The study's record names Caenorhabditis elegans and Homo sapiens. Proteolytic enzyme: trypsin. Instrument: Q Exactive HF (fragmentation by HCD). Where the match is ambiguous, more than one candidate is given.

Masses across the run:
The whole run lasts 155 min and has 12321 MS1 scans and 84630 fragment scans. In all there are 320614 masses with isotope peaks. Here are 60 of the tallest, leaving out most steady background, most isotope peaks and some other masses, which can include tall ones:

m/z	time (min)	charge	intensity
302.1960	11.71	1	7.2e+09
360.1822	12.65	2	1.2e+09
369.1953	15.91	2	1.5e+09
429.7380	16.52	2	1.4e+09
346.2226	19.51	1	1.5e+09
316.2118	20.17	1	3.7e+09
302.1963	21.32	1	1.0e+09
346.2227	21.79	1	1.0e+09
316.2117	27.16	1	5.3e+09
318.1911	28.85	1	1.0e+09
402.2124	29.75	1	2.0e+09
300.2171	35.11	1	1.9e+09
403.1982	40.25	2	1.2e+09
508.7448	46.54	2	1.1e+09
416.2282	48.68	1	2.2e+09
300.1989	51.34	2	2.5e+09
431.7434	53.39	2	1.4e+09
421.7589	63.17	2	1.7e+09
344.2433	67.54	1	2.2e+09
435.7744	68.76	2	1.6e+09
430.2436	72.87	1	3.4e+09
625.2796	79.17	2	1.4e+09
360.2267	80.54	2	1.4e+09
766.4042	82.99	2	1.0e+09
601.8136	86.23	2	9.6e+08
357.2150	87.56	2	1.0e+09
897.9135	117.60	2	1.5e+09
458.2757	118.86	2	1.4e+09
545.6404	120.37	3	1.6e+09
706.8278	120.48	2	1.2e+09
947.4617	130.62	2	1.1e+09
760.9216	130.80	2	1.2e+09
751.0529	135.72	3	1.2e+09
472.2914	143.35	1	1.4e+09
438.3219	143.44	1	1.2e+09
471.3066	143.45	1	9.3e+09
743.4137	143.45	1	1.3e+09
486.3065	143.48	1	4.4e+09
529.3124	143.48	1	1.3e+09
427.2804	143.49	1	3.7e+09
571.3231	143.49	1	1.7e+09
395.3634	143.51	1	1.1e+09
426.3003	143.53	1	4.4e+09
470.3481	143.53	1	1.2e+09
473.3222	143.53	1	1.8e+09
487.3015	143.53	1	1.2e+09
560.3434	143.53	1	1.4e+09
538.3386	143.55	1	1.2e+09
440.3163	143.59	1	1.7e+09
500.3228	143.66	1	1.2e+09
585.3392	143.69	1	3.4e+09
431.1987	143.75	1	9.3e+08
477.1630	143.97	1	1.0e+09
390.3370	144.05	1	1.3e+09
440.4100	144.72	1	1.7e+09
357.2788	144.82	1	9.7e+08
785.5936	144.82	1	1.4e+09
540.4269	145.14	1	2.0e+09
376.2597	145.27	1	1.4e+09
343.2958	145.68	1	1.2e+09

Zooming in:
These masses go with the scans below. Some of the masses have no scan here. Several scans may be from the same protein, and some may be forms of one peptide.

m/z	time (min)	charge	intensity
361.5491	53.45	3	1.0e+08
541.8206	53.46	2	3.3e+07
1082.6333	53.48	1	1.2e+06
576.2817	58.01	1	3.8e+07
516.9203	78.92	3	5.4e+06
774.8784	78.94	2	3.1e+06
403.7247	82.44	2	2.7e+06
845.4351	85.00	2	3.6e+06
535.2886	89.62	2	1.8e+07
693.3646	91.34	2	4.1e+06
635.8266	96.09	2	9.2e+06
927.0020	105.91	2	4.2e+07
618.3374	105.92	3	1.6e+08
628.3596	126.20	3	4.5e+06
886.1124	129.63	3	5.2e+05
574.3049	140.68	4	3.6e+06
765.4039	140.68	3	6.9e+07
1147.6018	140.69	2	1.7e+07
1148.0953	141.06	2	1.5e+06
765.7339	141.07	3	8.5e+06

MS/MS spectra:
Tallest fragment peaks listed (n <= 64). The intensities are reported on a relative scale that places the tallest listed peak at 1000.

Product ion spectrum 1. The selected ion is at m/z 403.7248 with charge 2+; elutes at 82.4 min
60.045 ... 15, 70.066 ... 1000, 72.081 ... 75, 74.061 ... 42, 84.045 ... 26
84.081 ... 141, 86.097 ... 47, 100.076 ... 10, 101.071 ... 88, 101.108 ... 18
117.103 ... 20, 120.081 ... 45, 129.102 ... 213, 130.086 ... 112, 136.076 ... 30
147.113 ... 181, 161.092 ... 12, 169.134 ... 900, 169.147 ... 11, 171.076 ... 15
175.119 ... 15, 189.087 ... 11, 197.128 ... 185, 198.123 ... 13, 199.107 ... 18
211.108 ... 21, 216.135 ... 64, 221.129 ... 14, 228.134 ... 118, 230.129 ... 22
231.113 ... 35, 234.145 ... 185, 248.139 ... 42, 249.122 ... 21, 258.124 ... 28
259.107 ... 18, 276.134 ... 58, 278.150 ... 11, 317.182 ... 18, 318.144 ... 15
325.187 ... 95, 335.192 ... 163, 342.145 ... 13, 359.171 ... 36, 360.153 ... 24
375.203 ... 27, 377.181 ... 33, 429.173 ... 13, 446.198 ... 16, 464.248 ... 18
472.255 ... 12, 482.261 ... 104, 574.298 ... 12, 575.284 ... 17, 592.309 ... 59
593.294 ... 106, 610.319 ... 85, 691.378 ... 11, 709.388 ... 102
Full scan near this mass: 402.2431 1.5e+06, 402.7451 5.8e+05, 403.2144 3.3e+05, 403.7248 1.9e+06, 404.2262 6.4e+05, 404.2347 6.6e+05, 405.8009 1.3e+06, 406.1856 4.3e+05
Best candidate: PVQFTSK [0.99]
From: Vitellogenin-6 (vit-6, P18948)
Labelled peaks: 147.11 -> y_1, 234.15 -> y_2, 335.19 -> y_3, 482.26 -> y_4, 610.32 -> y_5, 709.39 -> y_6, 197.13 -> b_2, 325.19 -> b_3, 472.26 -> b_4, 129.10 -> y_1-H2O, 130.09 -> y_1-NH3, 216.14 -> y_2-H2O, 317.18 -> y_3-H2O, 464.25 -> y_4-H2O, 592.31 -> y_5-H2O, 593.29 -> y_5-NH3, 691.38 -> y_6-H2O, 169.13 -> a_2, 161.09 -> int TS-CO, 171.08 -> int TS-H2O, 189.09 -> int TS, 221.13 -> int FT-CO, 228.13 -> int VQ, 231.11 -> int FT-H2O, 248.14 -> int QF-CO, 249.12 -> int FT, 276.13 -> int QF, 359.17 -> int QFT-H2O, 375.20 -> int VQF, 377.18 -> int QFT, 60.05 -> immonium S, 70.07 -> immonium P, 72.08 -> immonium V, 74.06 -> immonium T, 84.05 -> immonium Q-NH3, 84.08 -> immonium K-NH3, 101.07 -> immonium Q, 101.11 -> immonium K, 120.08 -> immonium F

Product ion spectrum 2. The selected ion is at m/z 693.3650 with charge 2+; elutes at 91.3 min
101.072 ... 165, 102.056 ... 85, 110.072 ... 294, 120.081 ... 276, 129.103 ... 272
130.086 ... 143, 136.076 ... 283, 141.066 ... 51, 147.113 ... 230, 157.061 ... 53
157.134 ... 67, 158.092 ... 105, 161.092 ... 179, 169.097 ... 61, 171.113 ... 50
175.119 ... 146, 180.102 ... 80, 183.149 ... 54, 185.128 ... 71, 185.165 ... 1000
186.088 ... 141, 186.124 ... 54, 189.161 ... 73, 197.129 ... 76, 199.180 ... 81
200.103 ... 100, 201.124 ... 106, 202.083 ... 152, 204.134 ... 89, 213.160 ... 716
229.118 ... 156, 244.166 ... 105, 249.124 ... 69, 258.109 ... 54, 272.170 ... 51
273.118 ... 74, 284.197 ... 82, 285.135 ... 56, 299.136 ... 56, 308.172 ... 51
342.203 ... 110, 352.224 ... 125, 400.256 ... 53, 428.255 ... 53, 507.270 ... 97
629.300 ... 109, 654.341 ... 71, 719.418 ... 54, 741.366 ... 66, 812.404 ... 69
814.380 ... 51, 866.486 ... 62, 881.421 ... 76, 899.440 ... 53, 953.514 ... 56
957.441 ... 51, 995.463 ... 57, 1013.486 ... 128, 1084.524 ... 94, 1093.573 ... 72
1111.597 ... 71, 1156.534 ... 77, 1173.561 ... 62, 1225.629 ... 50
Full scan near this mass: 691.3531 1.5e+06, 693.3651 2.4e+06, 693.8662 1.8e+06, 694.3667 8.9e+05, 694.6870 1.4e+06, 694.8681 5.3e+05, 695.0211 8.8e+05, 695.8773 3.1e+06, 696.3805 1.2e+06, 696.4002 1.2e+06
Best candidate: VLAQGIHFSASNAA [0.99]
From: Vitellogenin-6 (vit-6, P18948)
Labelled peaks: 161.09 -> y_2, 1173.56 -> y_12, 213.16 -> b_2, 284.20 -> b_3, 719.42 -> b_7, 866.49 -> b_8, 953.51 -> b_9, 1111.60 -> b_11, 1225.63 -> b_12, 258.11 -> y_3-NH3, 899.44 -> y_9-H2O, 957.44 -> y_10-NH3, 1084.52 -> y_11-H2O, 1156.53 -> y_12-NH3, 1093.57 -> b_11-H2O, 185.17 -> a_2, 157.13 -> int LA-CO, 158.09 -> int QG-CO, 171.11 -> int GI, 185.13 -> int LA, 186.09 -> int QG, 200.10 -> int AQ, 202.08 -> int SN, 273.12 -> int ASN, 285.14 -> int HF, 308.17 -> int GIH, 101.07 -> immonium Q, 110.07 -> immonium H, 120.08 -> immonium F

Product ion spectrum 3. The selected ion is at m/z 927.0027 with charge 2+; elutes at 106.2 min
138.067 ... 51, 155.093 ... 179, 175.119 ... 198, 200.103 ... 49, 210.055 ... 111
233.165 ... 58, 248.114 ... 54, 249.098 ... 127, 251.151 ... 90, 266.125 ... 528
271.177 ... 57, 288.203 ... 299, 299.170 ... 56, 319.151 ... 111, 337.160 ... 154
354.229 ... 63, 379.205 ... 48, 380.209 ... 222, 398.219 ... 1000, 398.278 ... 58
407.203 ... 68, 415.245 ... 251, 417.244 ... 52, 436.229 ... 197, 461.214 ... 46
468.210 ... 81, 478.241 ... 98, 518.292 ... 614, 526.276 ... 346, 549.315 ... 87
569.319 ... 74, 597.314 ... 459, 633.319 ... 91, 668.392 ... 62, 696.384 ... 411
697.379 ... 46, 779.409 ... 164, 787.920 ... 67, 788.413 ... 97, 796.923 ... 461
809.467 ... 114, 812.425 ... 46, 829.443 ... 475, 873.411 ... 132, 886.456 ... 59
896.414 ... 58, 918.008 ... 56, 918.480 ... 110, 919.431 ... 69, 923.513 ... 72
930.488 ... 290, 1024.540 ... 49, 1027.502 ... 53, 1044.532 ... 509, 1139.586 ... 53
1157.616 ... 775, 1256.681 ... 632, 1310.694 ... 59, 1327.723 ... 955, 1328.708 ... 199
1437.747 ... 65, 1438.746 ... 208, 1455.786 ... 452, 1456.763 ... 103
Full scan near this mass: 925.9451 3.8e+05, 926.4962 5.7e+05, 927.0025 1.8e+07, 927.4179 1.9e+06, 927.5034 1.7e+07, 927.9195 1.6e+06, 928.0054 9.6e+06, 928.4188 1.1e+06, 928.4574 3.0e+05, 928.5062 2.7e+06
Best candidate: FLHQAVLNTPVDTEIR [0.99]
From: Vitellogenin-6 (vit-6, P18948)
Labelled peaks: 175.12 -> y_1, 288.20 -> y_2, 417.24 -> y_3, 518.29 -> y_4, 633.32 -> y_5, 829.44 -> y_7, 930.49 -> y_8, 1044.53 -> y_9, 1157.62 -> y_10, 1256.68 -> y_11, 1327.72 -> y_12, 1455.79 -> y_13, 796.92 -> y_14++, 398.22 -> b_3, 526.28 -> b_4, 597.31 -> b_5, 696.38 -> b_6, 809.47 -> b_7, 923.51 -> b_8, 271.18 -> y_2-NH3, 1027.50 -> y_9-NH3, 1310.69 -> y_12-NH3, 1438.75 -> y_13-NH3, 787.92 -> y_14-H2O++, 788.41 -> y_14-NH3++, 380.21 -> b_3-H2O, 233.17 -> a_2, 569.32 -> a_5, 668.39 -> a_6, 918.48 -> precursor-NH3++, 200.10 -> int QA, 251.15 -> int LH, 266.13 -> int HQ, 299.17 -> int QAV, 337.16 -> int HQA, 436.23 -> int HQAV

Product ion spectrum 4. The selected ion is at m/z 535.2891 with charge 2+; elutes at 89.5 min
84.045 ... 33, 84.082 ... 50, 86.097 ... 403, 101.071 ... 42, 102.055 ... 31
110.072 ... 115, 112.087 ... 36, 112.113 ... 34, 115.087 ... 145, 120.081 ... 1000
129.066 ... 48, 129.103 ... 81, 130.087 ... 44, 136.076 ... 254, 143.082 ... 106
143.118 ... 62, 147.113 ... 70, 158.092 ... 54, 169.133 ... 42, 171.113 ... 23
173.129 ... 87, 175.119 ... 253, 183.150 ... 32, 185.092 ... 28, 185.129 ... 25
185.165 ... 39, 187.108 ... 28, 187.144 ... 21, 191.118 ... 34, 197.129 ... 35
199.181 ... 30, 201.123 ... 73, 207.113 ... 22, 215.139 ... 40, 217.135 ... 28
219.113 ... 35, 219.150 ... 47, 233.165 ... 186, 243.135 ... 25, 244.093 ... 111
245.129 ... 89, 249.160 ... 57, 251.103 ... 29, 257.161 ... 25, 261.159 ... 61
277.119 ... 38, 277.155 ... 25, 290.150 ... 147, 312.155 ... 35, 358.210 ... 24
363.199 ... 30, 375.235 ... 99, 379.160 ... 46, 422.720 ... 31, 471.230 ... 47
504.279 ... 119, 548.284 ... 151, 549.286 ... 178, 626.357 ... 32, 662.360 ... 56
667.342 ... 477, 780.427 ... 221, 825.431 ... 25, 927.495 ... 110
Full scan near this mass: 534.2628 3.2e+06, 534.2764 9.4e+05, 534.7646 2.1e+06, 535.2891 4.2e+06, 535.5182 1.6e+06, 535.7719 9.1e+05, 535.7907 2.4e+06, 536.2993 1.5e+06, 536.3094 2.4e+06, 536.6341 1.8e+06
Best candidate: AAFLYETVR [0.99]
From: Vitellogenin-6 (vit-6, P18948)
Labelled peaks: 175.12 -> y_1, 375.24 -> y_3, 504.28 -> y_4, 667.34 -> y_5, 780.43 -> y_6, 927.50 -> y_7, 143.08 -> b_2, 290.15 -> b_3, 158.09 -> y_1-NH3, 257.16 -> y_2-NH3, 358.21 -> y_3-NH3, 548.28 -> b_5-H2O, 115.09 -> a_2, 173.13 -> int TV-CO, 191.12 -> int AF-CO, 201.12 -> int TV, 219.11 -> int AF, 233.17 -> int FL-CO, 249.16 -> int LY-CO, 261.16 -> int FL, 277.16 -> int LY, 84.05 -> immonium E-H2O, 86.10 -> immonium L/I, 102.06 -> immonium E, 112.09 -> immonium R-NH3, 120.08 -> immonium F, 136.08 -> immonium Y

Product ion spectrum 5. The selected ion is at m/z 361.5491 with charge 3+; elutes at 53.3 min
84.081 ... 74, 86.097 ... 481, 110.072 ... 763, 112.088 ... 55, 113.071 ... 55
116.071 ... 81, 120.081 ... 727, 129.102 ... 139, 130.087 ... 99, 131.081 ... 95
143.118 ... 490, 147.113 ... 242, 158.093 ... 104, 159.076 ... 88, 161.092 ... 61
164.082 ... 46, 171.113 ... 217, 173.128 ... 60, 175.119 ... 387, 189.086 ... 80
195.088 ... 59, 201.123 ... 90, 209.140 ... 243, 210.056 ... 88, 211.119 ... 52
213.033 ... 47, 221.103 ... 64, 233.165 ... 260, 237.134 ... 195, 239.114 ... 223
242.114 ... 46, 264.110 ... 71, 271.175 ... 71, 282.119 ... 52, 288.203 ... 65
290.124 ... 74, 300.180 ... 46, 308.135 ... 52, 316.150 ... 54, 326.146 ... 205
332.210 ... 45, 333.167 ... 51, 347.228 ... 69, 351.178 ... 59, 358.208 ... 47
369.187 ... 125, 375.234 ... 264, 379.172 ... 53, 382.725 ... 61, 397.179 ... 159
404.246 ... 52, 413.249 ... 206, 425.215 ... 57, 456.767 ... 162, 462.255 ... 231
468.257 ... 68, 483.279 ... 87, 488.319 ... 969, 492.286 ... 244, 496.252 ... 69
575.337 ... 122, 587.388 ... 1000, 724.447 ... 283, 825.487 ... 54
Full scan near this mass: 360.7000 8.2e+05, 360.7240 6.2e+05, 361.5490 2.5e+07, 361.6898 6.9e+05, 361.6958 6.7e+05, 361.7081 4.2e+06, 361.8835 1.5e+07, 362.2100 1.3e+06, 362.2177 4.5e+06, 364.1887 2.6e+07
Best candidate: VASTHVLSLR [0.99]
From: Vitellogenin-6 (vit-6, P18948)
Labelled peaks: 175.12 -> y_1, 288.20 -> y_2, 375.23 -> y_3, 488.32 -> y_4, 587.39 -> y_5, 724.45 -> y_6, 825.49 -> y_7, 413.25 -> y_7++, 456.77 -> y_8++, 492.29 -> y_9++, 171.11 -> b_2, 496.25 -> b_5, 158.09 -> y_1-NH3, 271.18 -> y_2-NH3, 358.21 -> y_3-NH3, 404.25 -> y_7-H2O++, 483.28 -> y_9-H2O++, 143.12 -> a_2, 468.26 -> a_5, 131.08 -> int AS-CO, 159.08 -> int AS, 161.09 -> int ST-CO, 173.13 -> int LS-CO, 189.09 -> int ST, 201.12 -> int LS, 209.14 -> int HV-CO, 211.12 -> int TH-CO, 221.10 -> int TH-H2O, 237.13 -> int HV, 239.11 -> int TH, 308.14 -> int STH-H2O, 326.15 -> int STH, 425.22 -> int STHV, 86.10 -> immonium L/I, 110.07 -> immonium H, 112.09 -> immonium R-NH3

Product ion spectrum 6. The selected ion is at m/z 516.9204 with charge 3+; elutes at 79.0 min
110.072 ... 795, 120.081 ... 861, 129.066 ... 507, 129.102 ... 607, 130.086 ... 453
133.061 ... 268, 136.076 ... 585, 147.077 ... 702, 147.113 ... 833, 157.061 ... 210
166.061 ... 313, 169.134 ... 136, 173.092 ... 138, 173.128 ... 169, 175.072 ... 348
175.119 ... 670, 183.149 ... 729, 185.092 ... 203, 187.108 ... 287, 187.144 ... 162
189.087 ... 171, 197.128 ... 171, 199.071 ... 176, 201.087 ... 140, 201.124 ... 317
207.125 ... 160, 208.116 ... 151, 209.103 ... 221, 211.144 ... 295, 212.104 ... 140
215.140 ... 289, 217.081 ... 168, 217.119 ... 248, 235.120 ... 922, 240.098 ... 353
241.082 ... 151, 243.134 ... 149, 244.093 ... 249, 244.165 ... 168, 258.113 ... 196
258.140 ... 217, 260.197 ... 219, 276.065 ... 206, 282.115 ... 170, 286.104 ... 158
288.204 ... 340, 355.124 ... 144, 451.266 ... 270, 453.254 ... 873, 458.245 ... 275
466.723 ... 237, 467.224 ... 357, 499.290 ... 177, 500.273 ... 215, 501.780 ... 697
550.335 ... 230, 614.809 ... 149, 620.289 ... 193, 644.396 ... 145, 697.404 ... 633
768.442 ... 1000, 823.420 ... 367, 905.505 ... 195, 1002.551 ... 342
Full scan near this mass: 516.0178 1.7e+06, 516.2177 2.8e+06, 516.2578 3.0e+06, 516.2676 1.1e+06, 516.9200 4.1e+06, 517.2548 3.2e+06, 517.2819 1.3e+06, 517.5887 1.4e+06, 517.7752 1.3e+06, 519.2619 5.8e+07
Best candidate: SSEQDPHAFVYIR [0.99]
From: Vitellogenin-6 (vit-6, P18948)
Labelled peaks: 175.12 -> y_1, 288.20 -> y_2, 451.27 -> y_3, 550.34 -> y_4, 697.40 -> y_5, 768.44 -> y_6, 905.51 -> y_7, 453.25 -> y_7++, 1002.55 -> y_8, 501.78 -> y_8++, 175.07 -> b_2, 614.81 -> y_10-NH3++, 157.06 -> b_2-H2O, 286.10 -> b_3-H2O, 147.08 -> a_2, 189.09 -> int SE-CO, 199.07 -> int SE-H2O, 207.13 -> int PH-CO, 209.10 -> int HA, 217.08 -> int SE, 235.12 -> int PH, 244.09 -> int QD, 110.07 -> immonium H, 120.08 -> immonium F, 136.08 -> immonium Y

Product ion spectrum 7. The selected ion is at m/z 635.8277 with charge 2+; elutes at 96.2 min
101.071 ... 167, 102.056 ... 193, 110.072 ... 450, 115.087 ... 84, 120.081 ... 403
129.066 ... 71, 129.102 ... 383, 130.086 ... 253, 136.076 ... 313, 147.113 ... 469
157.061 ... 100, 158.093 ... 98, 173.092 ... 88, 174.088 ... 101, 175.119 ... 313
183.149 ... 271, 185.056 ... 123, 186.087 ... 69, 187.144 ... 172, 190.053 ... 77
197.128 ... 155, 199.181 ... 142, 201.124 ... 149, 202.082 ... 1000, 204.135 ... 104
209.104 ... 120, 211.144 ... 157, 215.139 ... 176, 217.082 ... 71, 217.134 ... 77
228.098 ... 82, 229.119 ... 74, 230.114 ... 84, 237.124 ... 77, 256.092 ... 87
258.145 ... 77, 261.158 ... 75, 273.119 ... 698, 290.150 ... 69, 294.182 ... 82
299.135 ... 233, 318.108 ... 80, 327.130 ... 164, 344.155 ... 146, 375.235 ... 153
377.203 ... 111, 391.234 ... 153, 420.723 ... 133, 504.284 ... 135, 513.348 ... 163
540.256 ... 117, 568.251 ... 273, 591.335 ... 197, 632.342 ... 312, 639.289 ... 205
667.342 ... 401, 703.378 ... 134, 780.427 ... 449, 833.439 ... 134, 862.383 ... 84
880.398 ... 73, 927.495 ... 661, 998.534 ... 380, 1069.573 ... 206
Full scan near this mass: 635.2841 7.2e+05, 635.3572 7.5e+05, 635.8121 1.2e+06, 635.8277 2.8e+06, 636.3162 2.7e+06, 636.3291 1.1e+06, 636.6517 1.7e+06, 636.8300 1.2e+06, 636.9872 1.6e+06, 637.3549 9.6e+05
Against scan 4, the neutral mass is about 201.08 Da heavier. Recurring here: that scan's y_1, y_3, y_4, y_5, y_6 and y_7. Shifted by that mass: scan 4's b_2 to 344.16 (b_4 here).
Best candidate: SNAAFLYETVR [0.99]
From: Vitellogenin-6 (vit-6, P18948)
Labelled peaks: 175.12 -> y_1, 375.24 -> y_3, 504.28 -> y_4, 667.34 -> y_5, 780.43 -> y_6, 927.50 -> y_7, 998.53 -> y_8, 1069.57 -> y_9, 202.08 -> b_2, 273.12 -> b_3, 344.16 -> b_4, 158.09 -> y_1-NH3, 185.06 -> b_2-NH3, 256.09 -> b_3-NH3, 327.13 -> b_4-NH3, 174.09 -> a_2, 186.09 -> int NA, 201.12 -> int TV, 261.16 -> int FL, 290.15 -> int AAF, 102.06 -> immonium E, 120.08 -> immonium F, 136.08 -> immonium Y

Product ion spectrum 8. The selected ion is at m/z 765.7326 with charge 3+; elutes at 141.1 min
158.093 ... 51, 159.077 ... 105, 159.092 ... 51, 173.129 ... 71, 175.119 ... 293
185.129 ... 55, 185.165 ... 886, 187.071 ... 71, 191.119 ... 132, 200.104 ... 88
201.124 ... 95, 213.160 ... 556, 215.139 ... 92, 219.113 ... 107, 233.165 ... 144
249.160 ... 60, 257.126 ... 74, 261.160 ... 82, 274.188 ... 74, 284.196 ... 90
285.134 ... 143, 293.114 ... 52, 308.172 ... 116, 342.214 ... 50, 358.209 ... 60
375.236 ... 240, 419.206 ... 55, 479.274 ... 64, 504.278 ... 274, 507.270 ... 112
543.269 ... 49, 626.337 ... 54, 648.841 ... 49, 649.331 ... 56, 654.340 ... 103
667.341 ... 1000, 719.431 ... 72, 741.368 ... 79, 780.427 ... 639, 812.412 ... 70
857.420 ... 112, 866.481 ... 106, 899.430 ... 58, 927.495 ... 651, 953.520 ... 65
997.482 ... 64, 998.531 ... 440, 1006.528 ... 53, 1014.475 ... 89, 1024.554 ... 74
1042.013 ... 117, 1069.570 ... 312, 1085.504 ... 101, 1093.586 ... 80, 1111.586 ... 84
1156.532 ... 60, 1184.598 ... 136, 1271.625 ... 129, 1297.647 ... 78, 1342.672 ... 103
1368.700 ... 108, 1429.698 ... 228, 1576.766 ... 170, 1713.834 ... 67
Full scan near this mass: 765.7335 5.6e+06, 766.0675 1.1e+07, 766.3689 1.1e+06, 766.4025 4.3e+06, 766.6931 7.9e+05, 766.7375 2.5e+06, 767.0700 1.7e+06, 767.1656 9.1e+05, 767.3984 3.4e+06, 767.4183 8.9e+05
Relative to scan 2, the neutral mass is about 909.46 Da heavier. The peaks in common include scan 2's b_2, b_3, b_8, b_9 and b_11.
Best candidate: VLAQGIHFSASN[Deamidated]AAFLYETVR [0.99]
From: Vitellogenin-6 (vit-6, P18948)
Labelled peaks: 175.12 -> y_1, 274.19 -> y_2, 375.24 -> y_3, 504.28 -> y_4, 667.34 -> y_5, 780.43 -> y_6, 927.50 -> y_7, 998.53 -> y_8, 1069.57 -> y_9, 1184.60 -> y_10, 1271.63 -> y_11, 1342.67 -> y_12, 1429.70 -> y_13, 1576.77 -> y_14, 1713.83 -> y_15, 857.42 -> y_15++, 1042.01 -> y_19++, 213.16 -> b_2, 284.20 -> b_3, 866.48 -> b_8, 953.52 -> b_9, 1024.55 -> b_10, 1111.59 -> b_11, 1297.65 -> b_13, 649.33 -> b_13++, 1368.70 -> b_14, 158.09 -> y_1-NH3, 358.21 -> y_3-NH3, 1093.59 -> b_11-H2O, 185.17 -> a_2, 159.08 -> int SA, 173.13 -> int TV-CO, 185.13 -> int LA, 187.07 -> int N[Deamidated]A, 191.12 -> int AF-CO, 200.10 -> int AQ, 201.12 -> int TV, 219.11 -> int AF, 233.17 -> int FL-CO, 257.13 -> int AQG, 261.16 -> int FL, 285.13 -> int HF, 293.11 -> int YE, 308.17 -> int GIH

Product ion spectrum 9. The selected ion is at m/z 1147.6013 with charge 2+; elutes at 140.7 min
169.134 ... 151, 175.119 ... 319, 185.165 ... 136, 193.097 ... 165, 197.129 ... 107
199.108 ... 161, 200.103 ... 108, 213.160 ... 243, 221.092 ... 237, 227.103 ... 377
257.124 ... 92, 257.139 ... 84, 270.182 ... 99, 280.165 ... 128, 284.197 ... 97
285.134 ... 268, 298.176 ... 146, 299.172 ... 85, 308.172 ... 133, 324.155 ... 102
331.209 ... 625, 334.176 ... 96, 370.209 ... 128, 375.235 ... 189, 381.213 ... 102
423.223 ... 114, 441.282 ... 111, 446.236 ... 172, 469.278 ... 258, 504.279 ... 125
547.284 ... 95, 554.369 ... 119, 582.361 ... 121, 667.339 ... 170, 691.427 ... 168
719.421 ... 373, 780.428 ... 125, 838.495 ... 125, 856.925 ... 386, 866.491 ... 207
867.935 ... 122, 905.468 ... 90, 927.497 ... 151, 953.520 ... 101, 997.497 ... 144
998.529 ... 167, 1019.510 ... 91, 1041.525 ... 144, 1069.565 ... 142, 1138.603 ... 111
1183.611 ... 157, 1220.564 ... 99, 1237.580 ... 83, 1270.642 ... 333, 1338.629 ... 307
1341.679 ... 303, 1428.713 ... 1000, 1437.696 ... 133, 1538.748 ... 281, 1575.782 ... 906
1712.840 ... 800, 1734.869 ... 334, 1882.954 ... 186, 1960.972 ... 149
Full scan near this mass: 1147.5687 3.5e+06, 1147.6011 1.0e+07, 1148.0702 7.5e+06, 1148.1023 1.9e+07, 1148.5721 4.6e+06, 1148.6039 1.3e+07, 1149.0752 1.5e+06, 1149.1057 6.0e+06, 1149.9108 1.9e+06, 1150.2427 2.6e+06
Compared with scan 8, the neutral mass is about 0.99 Da lighter. Shared peaks include scan 8's y_1, y_3, y_4, y_5, y_6, y_7, y_8 and y_9. Moved by the same mass: scan 8's y_10 to 1183.61, y_11 to 1270.64, y_12 to 1341.68, y_13 to 1428.71, y_14 to 1575.78.
Best candidate: VLAQGIHFSASNAAFLYETVR [0.99]
From: Vitellogenin-6 (vit-6, P18948)
Labelled peaks: 175.12 -> y_1, 375.24 -> y_3, 504.28 -> y_4, 667.34 -> y_5, 780.43 -> y_6, 927.50 -> y_7, 998.53 -> y_8, 1069.57 -> y_9, 1183.61 -> y_10, 1270.64 -> y_11, 1341.68 -> y_12, 1428.71 -> y_13, 1575.78 -> y_14, 1712.84 -> y_15, 856.93 -> y_15++, 1882.95 -> y_17, 1041.53 -> y_19++, 213.16 -> b_2, 284.20 -> b_3, 469.28 -> b_5, 582.36 -> b_6, 719.42 -> b_7, 866.49 -> b_8, 953.52 -> b_9, 997.50 -> y_18-NH3++, 185.17 -> a_2, 441.28 -> a_5, 554.37 -> a_6, 691.43 -> a_7, 838.50 -> a_8, 1138.60 -> precursor-H2O++, 200.10 -> int AQ, 257.12 -> int AQG, 257.14 -> int HF-CO, 285.13 -> int HF, 299.17 -> int QGI, 308.17 -> int GIH, 370.21 -> int LAQG

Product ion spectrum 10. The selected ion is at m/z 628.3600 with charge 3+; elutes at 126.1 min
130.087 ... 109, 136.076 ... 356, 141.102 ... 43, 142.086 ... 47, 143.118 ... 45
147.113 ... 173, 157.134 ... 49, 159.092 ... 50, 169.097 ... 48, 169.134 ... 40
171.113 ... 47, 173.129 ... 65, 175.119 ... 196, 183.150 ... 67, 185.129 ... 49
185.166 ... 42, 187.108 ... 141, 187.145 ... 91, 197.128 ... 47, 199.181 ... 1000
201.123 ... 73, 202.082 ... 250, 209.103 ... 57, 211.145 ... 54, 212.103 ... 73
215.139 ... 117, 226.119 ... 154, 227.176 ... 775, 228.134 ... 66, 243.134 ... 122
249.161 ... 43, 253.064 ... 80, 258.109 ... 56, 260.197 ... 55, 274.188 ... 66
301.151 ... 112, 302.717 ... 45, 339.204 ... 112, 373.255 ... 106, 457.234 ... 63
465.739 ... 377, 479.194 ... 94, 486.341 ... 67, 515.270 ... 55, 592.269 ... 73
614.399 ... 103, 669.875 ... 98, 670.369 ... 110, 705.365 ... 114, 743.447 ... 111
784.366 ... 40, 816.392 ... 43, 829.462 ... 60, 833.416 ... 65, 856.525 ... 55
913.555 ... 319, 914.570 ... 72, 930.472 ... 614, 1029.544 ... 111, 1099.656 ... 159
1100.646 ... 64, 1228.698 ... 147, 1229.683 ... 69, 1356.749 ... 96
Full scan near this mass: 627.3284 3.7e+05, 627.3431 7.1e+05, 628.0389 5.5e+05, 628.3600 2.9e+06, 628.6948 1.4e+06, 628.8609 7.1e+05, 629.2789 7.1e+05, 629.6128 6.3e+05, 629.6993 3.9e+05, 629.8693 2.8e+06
Best candidate: LLSNVQEK[Carboxymethyl]GLEQIVVR [0.75]
From: Vitellogenin-6 (vit-6, P18948), if the peptide is right
Labelled peaks: 175.12 -> y_1, 274.19 -> y_2, 373.26 -> y_3, 486.34 -> y_4, 614.40 -> y_5, 743.45 -> y_6, 856.53 -> y_7, 913.56 -> y_8, 1099.66 -> y_9, 1228.70 -> y_10, 1356.75 -> y_11, 227.18 -> b_2, 669.88 -> y_11-H2O++, 670.37 -> y_11-NH3++, 199.18 -> a_2, 143.12 -> int GL-CO, 171.11 -> int GL, 173.13 -> int LS-CO, 201.12 -> int LS, 202.08 -> int SN, 215.14 -> int LE-CO, 228.13 -> int VQ, 243.13 -> int LE, 258.11 -> int QE, 301.15 -> int SNV

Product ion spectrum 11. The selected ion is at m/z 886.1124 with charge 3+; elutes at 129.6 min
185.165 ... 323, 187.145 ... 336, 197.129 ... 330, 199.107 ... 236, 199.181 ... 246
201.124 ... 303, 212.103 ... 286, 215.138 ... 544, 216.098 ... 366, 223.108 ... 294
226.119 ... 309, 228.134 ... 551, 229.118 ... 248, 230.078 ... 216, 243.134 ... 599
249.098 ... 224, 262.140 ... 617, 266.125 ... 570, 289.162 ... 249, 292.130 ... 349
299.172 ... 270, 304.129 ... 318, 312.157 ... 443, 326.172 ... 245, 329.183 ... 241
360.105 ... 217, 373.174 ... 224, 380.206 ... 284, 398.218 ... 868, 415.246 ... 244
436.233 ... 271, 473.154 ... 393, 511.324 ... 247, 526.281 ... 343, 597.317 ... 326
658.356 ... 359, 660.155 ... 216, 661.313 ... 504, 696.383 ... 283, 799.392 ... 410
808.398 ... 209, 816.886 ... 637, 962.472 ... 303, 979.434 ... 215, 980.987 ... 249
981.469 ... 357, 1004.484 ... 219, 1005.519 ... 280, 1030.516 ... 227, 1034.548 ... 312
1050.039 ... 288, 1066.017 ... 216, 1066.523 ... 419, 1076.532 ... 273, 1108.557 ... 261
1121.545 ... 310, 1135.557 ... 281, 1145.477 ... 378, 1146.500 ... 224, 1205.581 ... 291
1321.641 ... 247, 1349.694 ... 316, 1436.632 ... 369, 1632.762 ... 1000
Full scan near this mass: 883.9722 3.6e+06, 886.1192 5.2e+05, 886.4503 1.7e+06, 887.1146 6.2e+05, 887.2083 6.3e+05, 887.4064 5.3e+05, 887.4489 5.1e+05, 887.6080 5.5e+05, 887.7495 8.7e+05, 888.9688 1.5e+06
Relative to scan 3, the neutral mass is about 803.32 Da heavier. The peaks in common include scan 3's b_3, b_4, b_5 and b_6. Shifted by that mass: that scan's y_4 to 1321.64 (y_10 here), y_5 to 1436.63 (y_11 here), y_7 to 1632.76 (y_13 here).
Best candidate: FLHQAVLNTPVDTEIRMNWEDK [0.90]
From: Vitellogenin-6 (vit-6, P18948)
Labelled peaks: 262.14 -> y_2, 1321.64 -> y_10, 661.31 -> y_10++, 1436.63 -> y_11, 1632.76 -> y_13, 816.89 -> y_13++, 980.99 -> y_16++, 1030.52 -> y_17++, 1066.02 -> y_18++, 799.39 -> y_20+++, 398.22 -> b_3, 526.28 -> b_4, 597.32 -> b_5, 696.38 -> b_6, 373.17 -> y_3-H2O, 1121.55 -> y_19-NH3++, 380.21 -> b_3-H2O, 299.17 -> int QAV, 312.16 -> int PVD, 329.18 -> int LNT, 436.23 -> int HQAV, 1066.52 -> y_18++ isotope

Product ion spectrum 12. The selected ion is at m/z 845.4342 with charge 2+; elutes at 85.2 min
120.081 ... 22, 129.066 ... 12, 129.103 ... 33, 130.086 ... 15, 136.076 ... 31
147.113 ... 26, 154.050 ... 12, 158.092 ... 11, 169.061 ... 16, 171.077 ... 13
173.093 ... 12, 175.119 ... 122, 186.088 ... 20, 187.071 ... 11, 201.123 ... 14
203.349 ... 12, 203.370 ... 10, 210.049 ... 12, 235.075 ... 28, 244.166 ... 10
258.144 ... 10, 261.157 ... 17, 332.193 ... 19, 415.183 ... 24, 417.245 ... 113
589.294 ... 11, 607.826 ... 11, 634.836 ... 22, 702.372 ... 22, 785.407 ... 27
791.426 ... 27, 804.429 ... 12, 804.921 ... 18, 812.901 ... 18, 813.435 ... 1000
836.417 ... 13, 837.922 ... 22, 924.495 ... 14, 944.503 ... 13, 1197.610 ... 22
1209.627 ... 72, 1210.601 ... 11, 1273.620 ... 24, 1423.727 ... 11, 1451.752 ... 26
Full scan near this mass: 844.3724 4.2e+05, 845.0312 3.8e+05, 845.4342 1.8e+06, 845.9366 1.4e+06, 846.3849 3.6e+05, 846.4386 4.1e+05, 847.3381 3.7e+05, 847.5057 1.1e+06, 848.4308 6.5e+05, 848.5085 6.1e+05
Best candidate: SM[Oxidation]IQGGRLEIGDIER [0.99]
From: Vitellogenin-6 (vit-6, P18948)
Labelled peaks: 175.12 -> y_1, 417.25 -> y_3, 589.29 -> y_5, 702.37 -> y_6, 944.50 -> y_8, 607.83 -> y_11++, 235.08 -> b_2, 1273.62 -> b_12, 158.09 -> y_1-NH3, 1197.61 -> y_11-NH3, 171.08 -> b_2-CH4SO, 924.50 -> b_9-CH4SO, 1209.63 -> b_12-CH4SO, 1451.75 -> b_14-CH4SO, 813.44 -> precursor-CH4SO++

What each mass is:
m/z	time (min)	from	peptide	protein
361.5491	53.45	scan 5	VASTHVLSLR	vit-6
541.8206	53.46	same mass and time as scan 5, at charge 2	VASTHVLSLR	vit-6
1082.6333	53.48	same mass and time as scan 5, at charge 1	VASTHVLSLR	vit-6
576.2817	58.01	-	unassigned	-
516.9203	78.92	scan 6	SSEQDPHAFVYIR	vit-6
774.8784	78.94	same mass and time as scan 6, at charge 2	SSEQDPHAFVYIR	vit-6
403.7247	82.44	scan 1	PVQFTSK	vit-6
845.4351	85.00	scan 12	SM[Oxidation]IQGGRLEIGDIER	vit-6
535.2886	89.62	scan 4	AAFLYETVR	vit-6
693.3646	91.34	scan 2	VLAQGIHFSASNAA	vit-6
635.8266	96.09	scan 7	SNAAFLYETVR	vit-6
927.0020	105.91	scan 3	FLHQAVLNTPVDTEIR	vit-6
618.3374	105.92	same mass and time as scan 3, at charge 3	FLHQAVLNTPVDTEIR	vit-6
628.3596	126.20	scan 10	LLSNVQEK[Carboxymethyl]GLEQIVVR (uncertain)	vit-6, if the peptide is right
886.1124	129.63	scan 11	FLHQAVLNTPVDTEIRMNWEDK	vit-6
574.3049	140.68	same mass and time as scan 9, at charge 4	VLAQGIHFSASNAAFLYETVR	vit-6
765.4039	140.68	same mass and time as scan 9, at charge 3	VLAQGIHFSASNAAFLYETVR	vit-6
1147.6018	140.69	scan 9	VLAQGIHFSASNAAFLYETVR	vit-6
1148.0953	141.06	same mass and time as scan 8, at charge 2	VLAQGIHFSASN[Deamidated]AAFLYETVR	vit-6
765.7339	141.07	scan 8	VLAQGIHFSASN[Deamidated]AAFLYETVR	vit-6

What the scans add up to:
- Scans 1, 2, 3, 4, 5, 6, 7, 8, 9, 11 and 12: 10 peptides of Vitellogenin-6 (vit-6, P18948). These scans cover residues 792-804, 826-861, 870-876, 912-921 and 933-954 of its 1651 residues. Scan 10 may belong here too.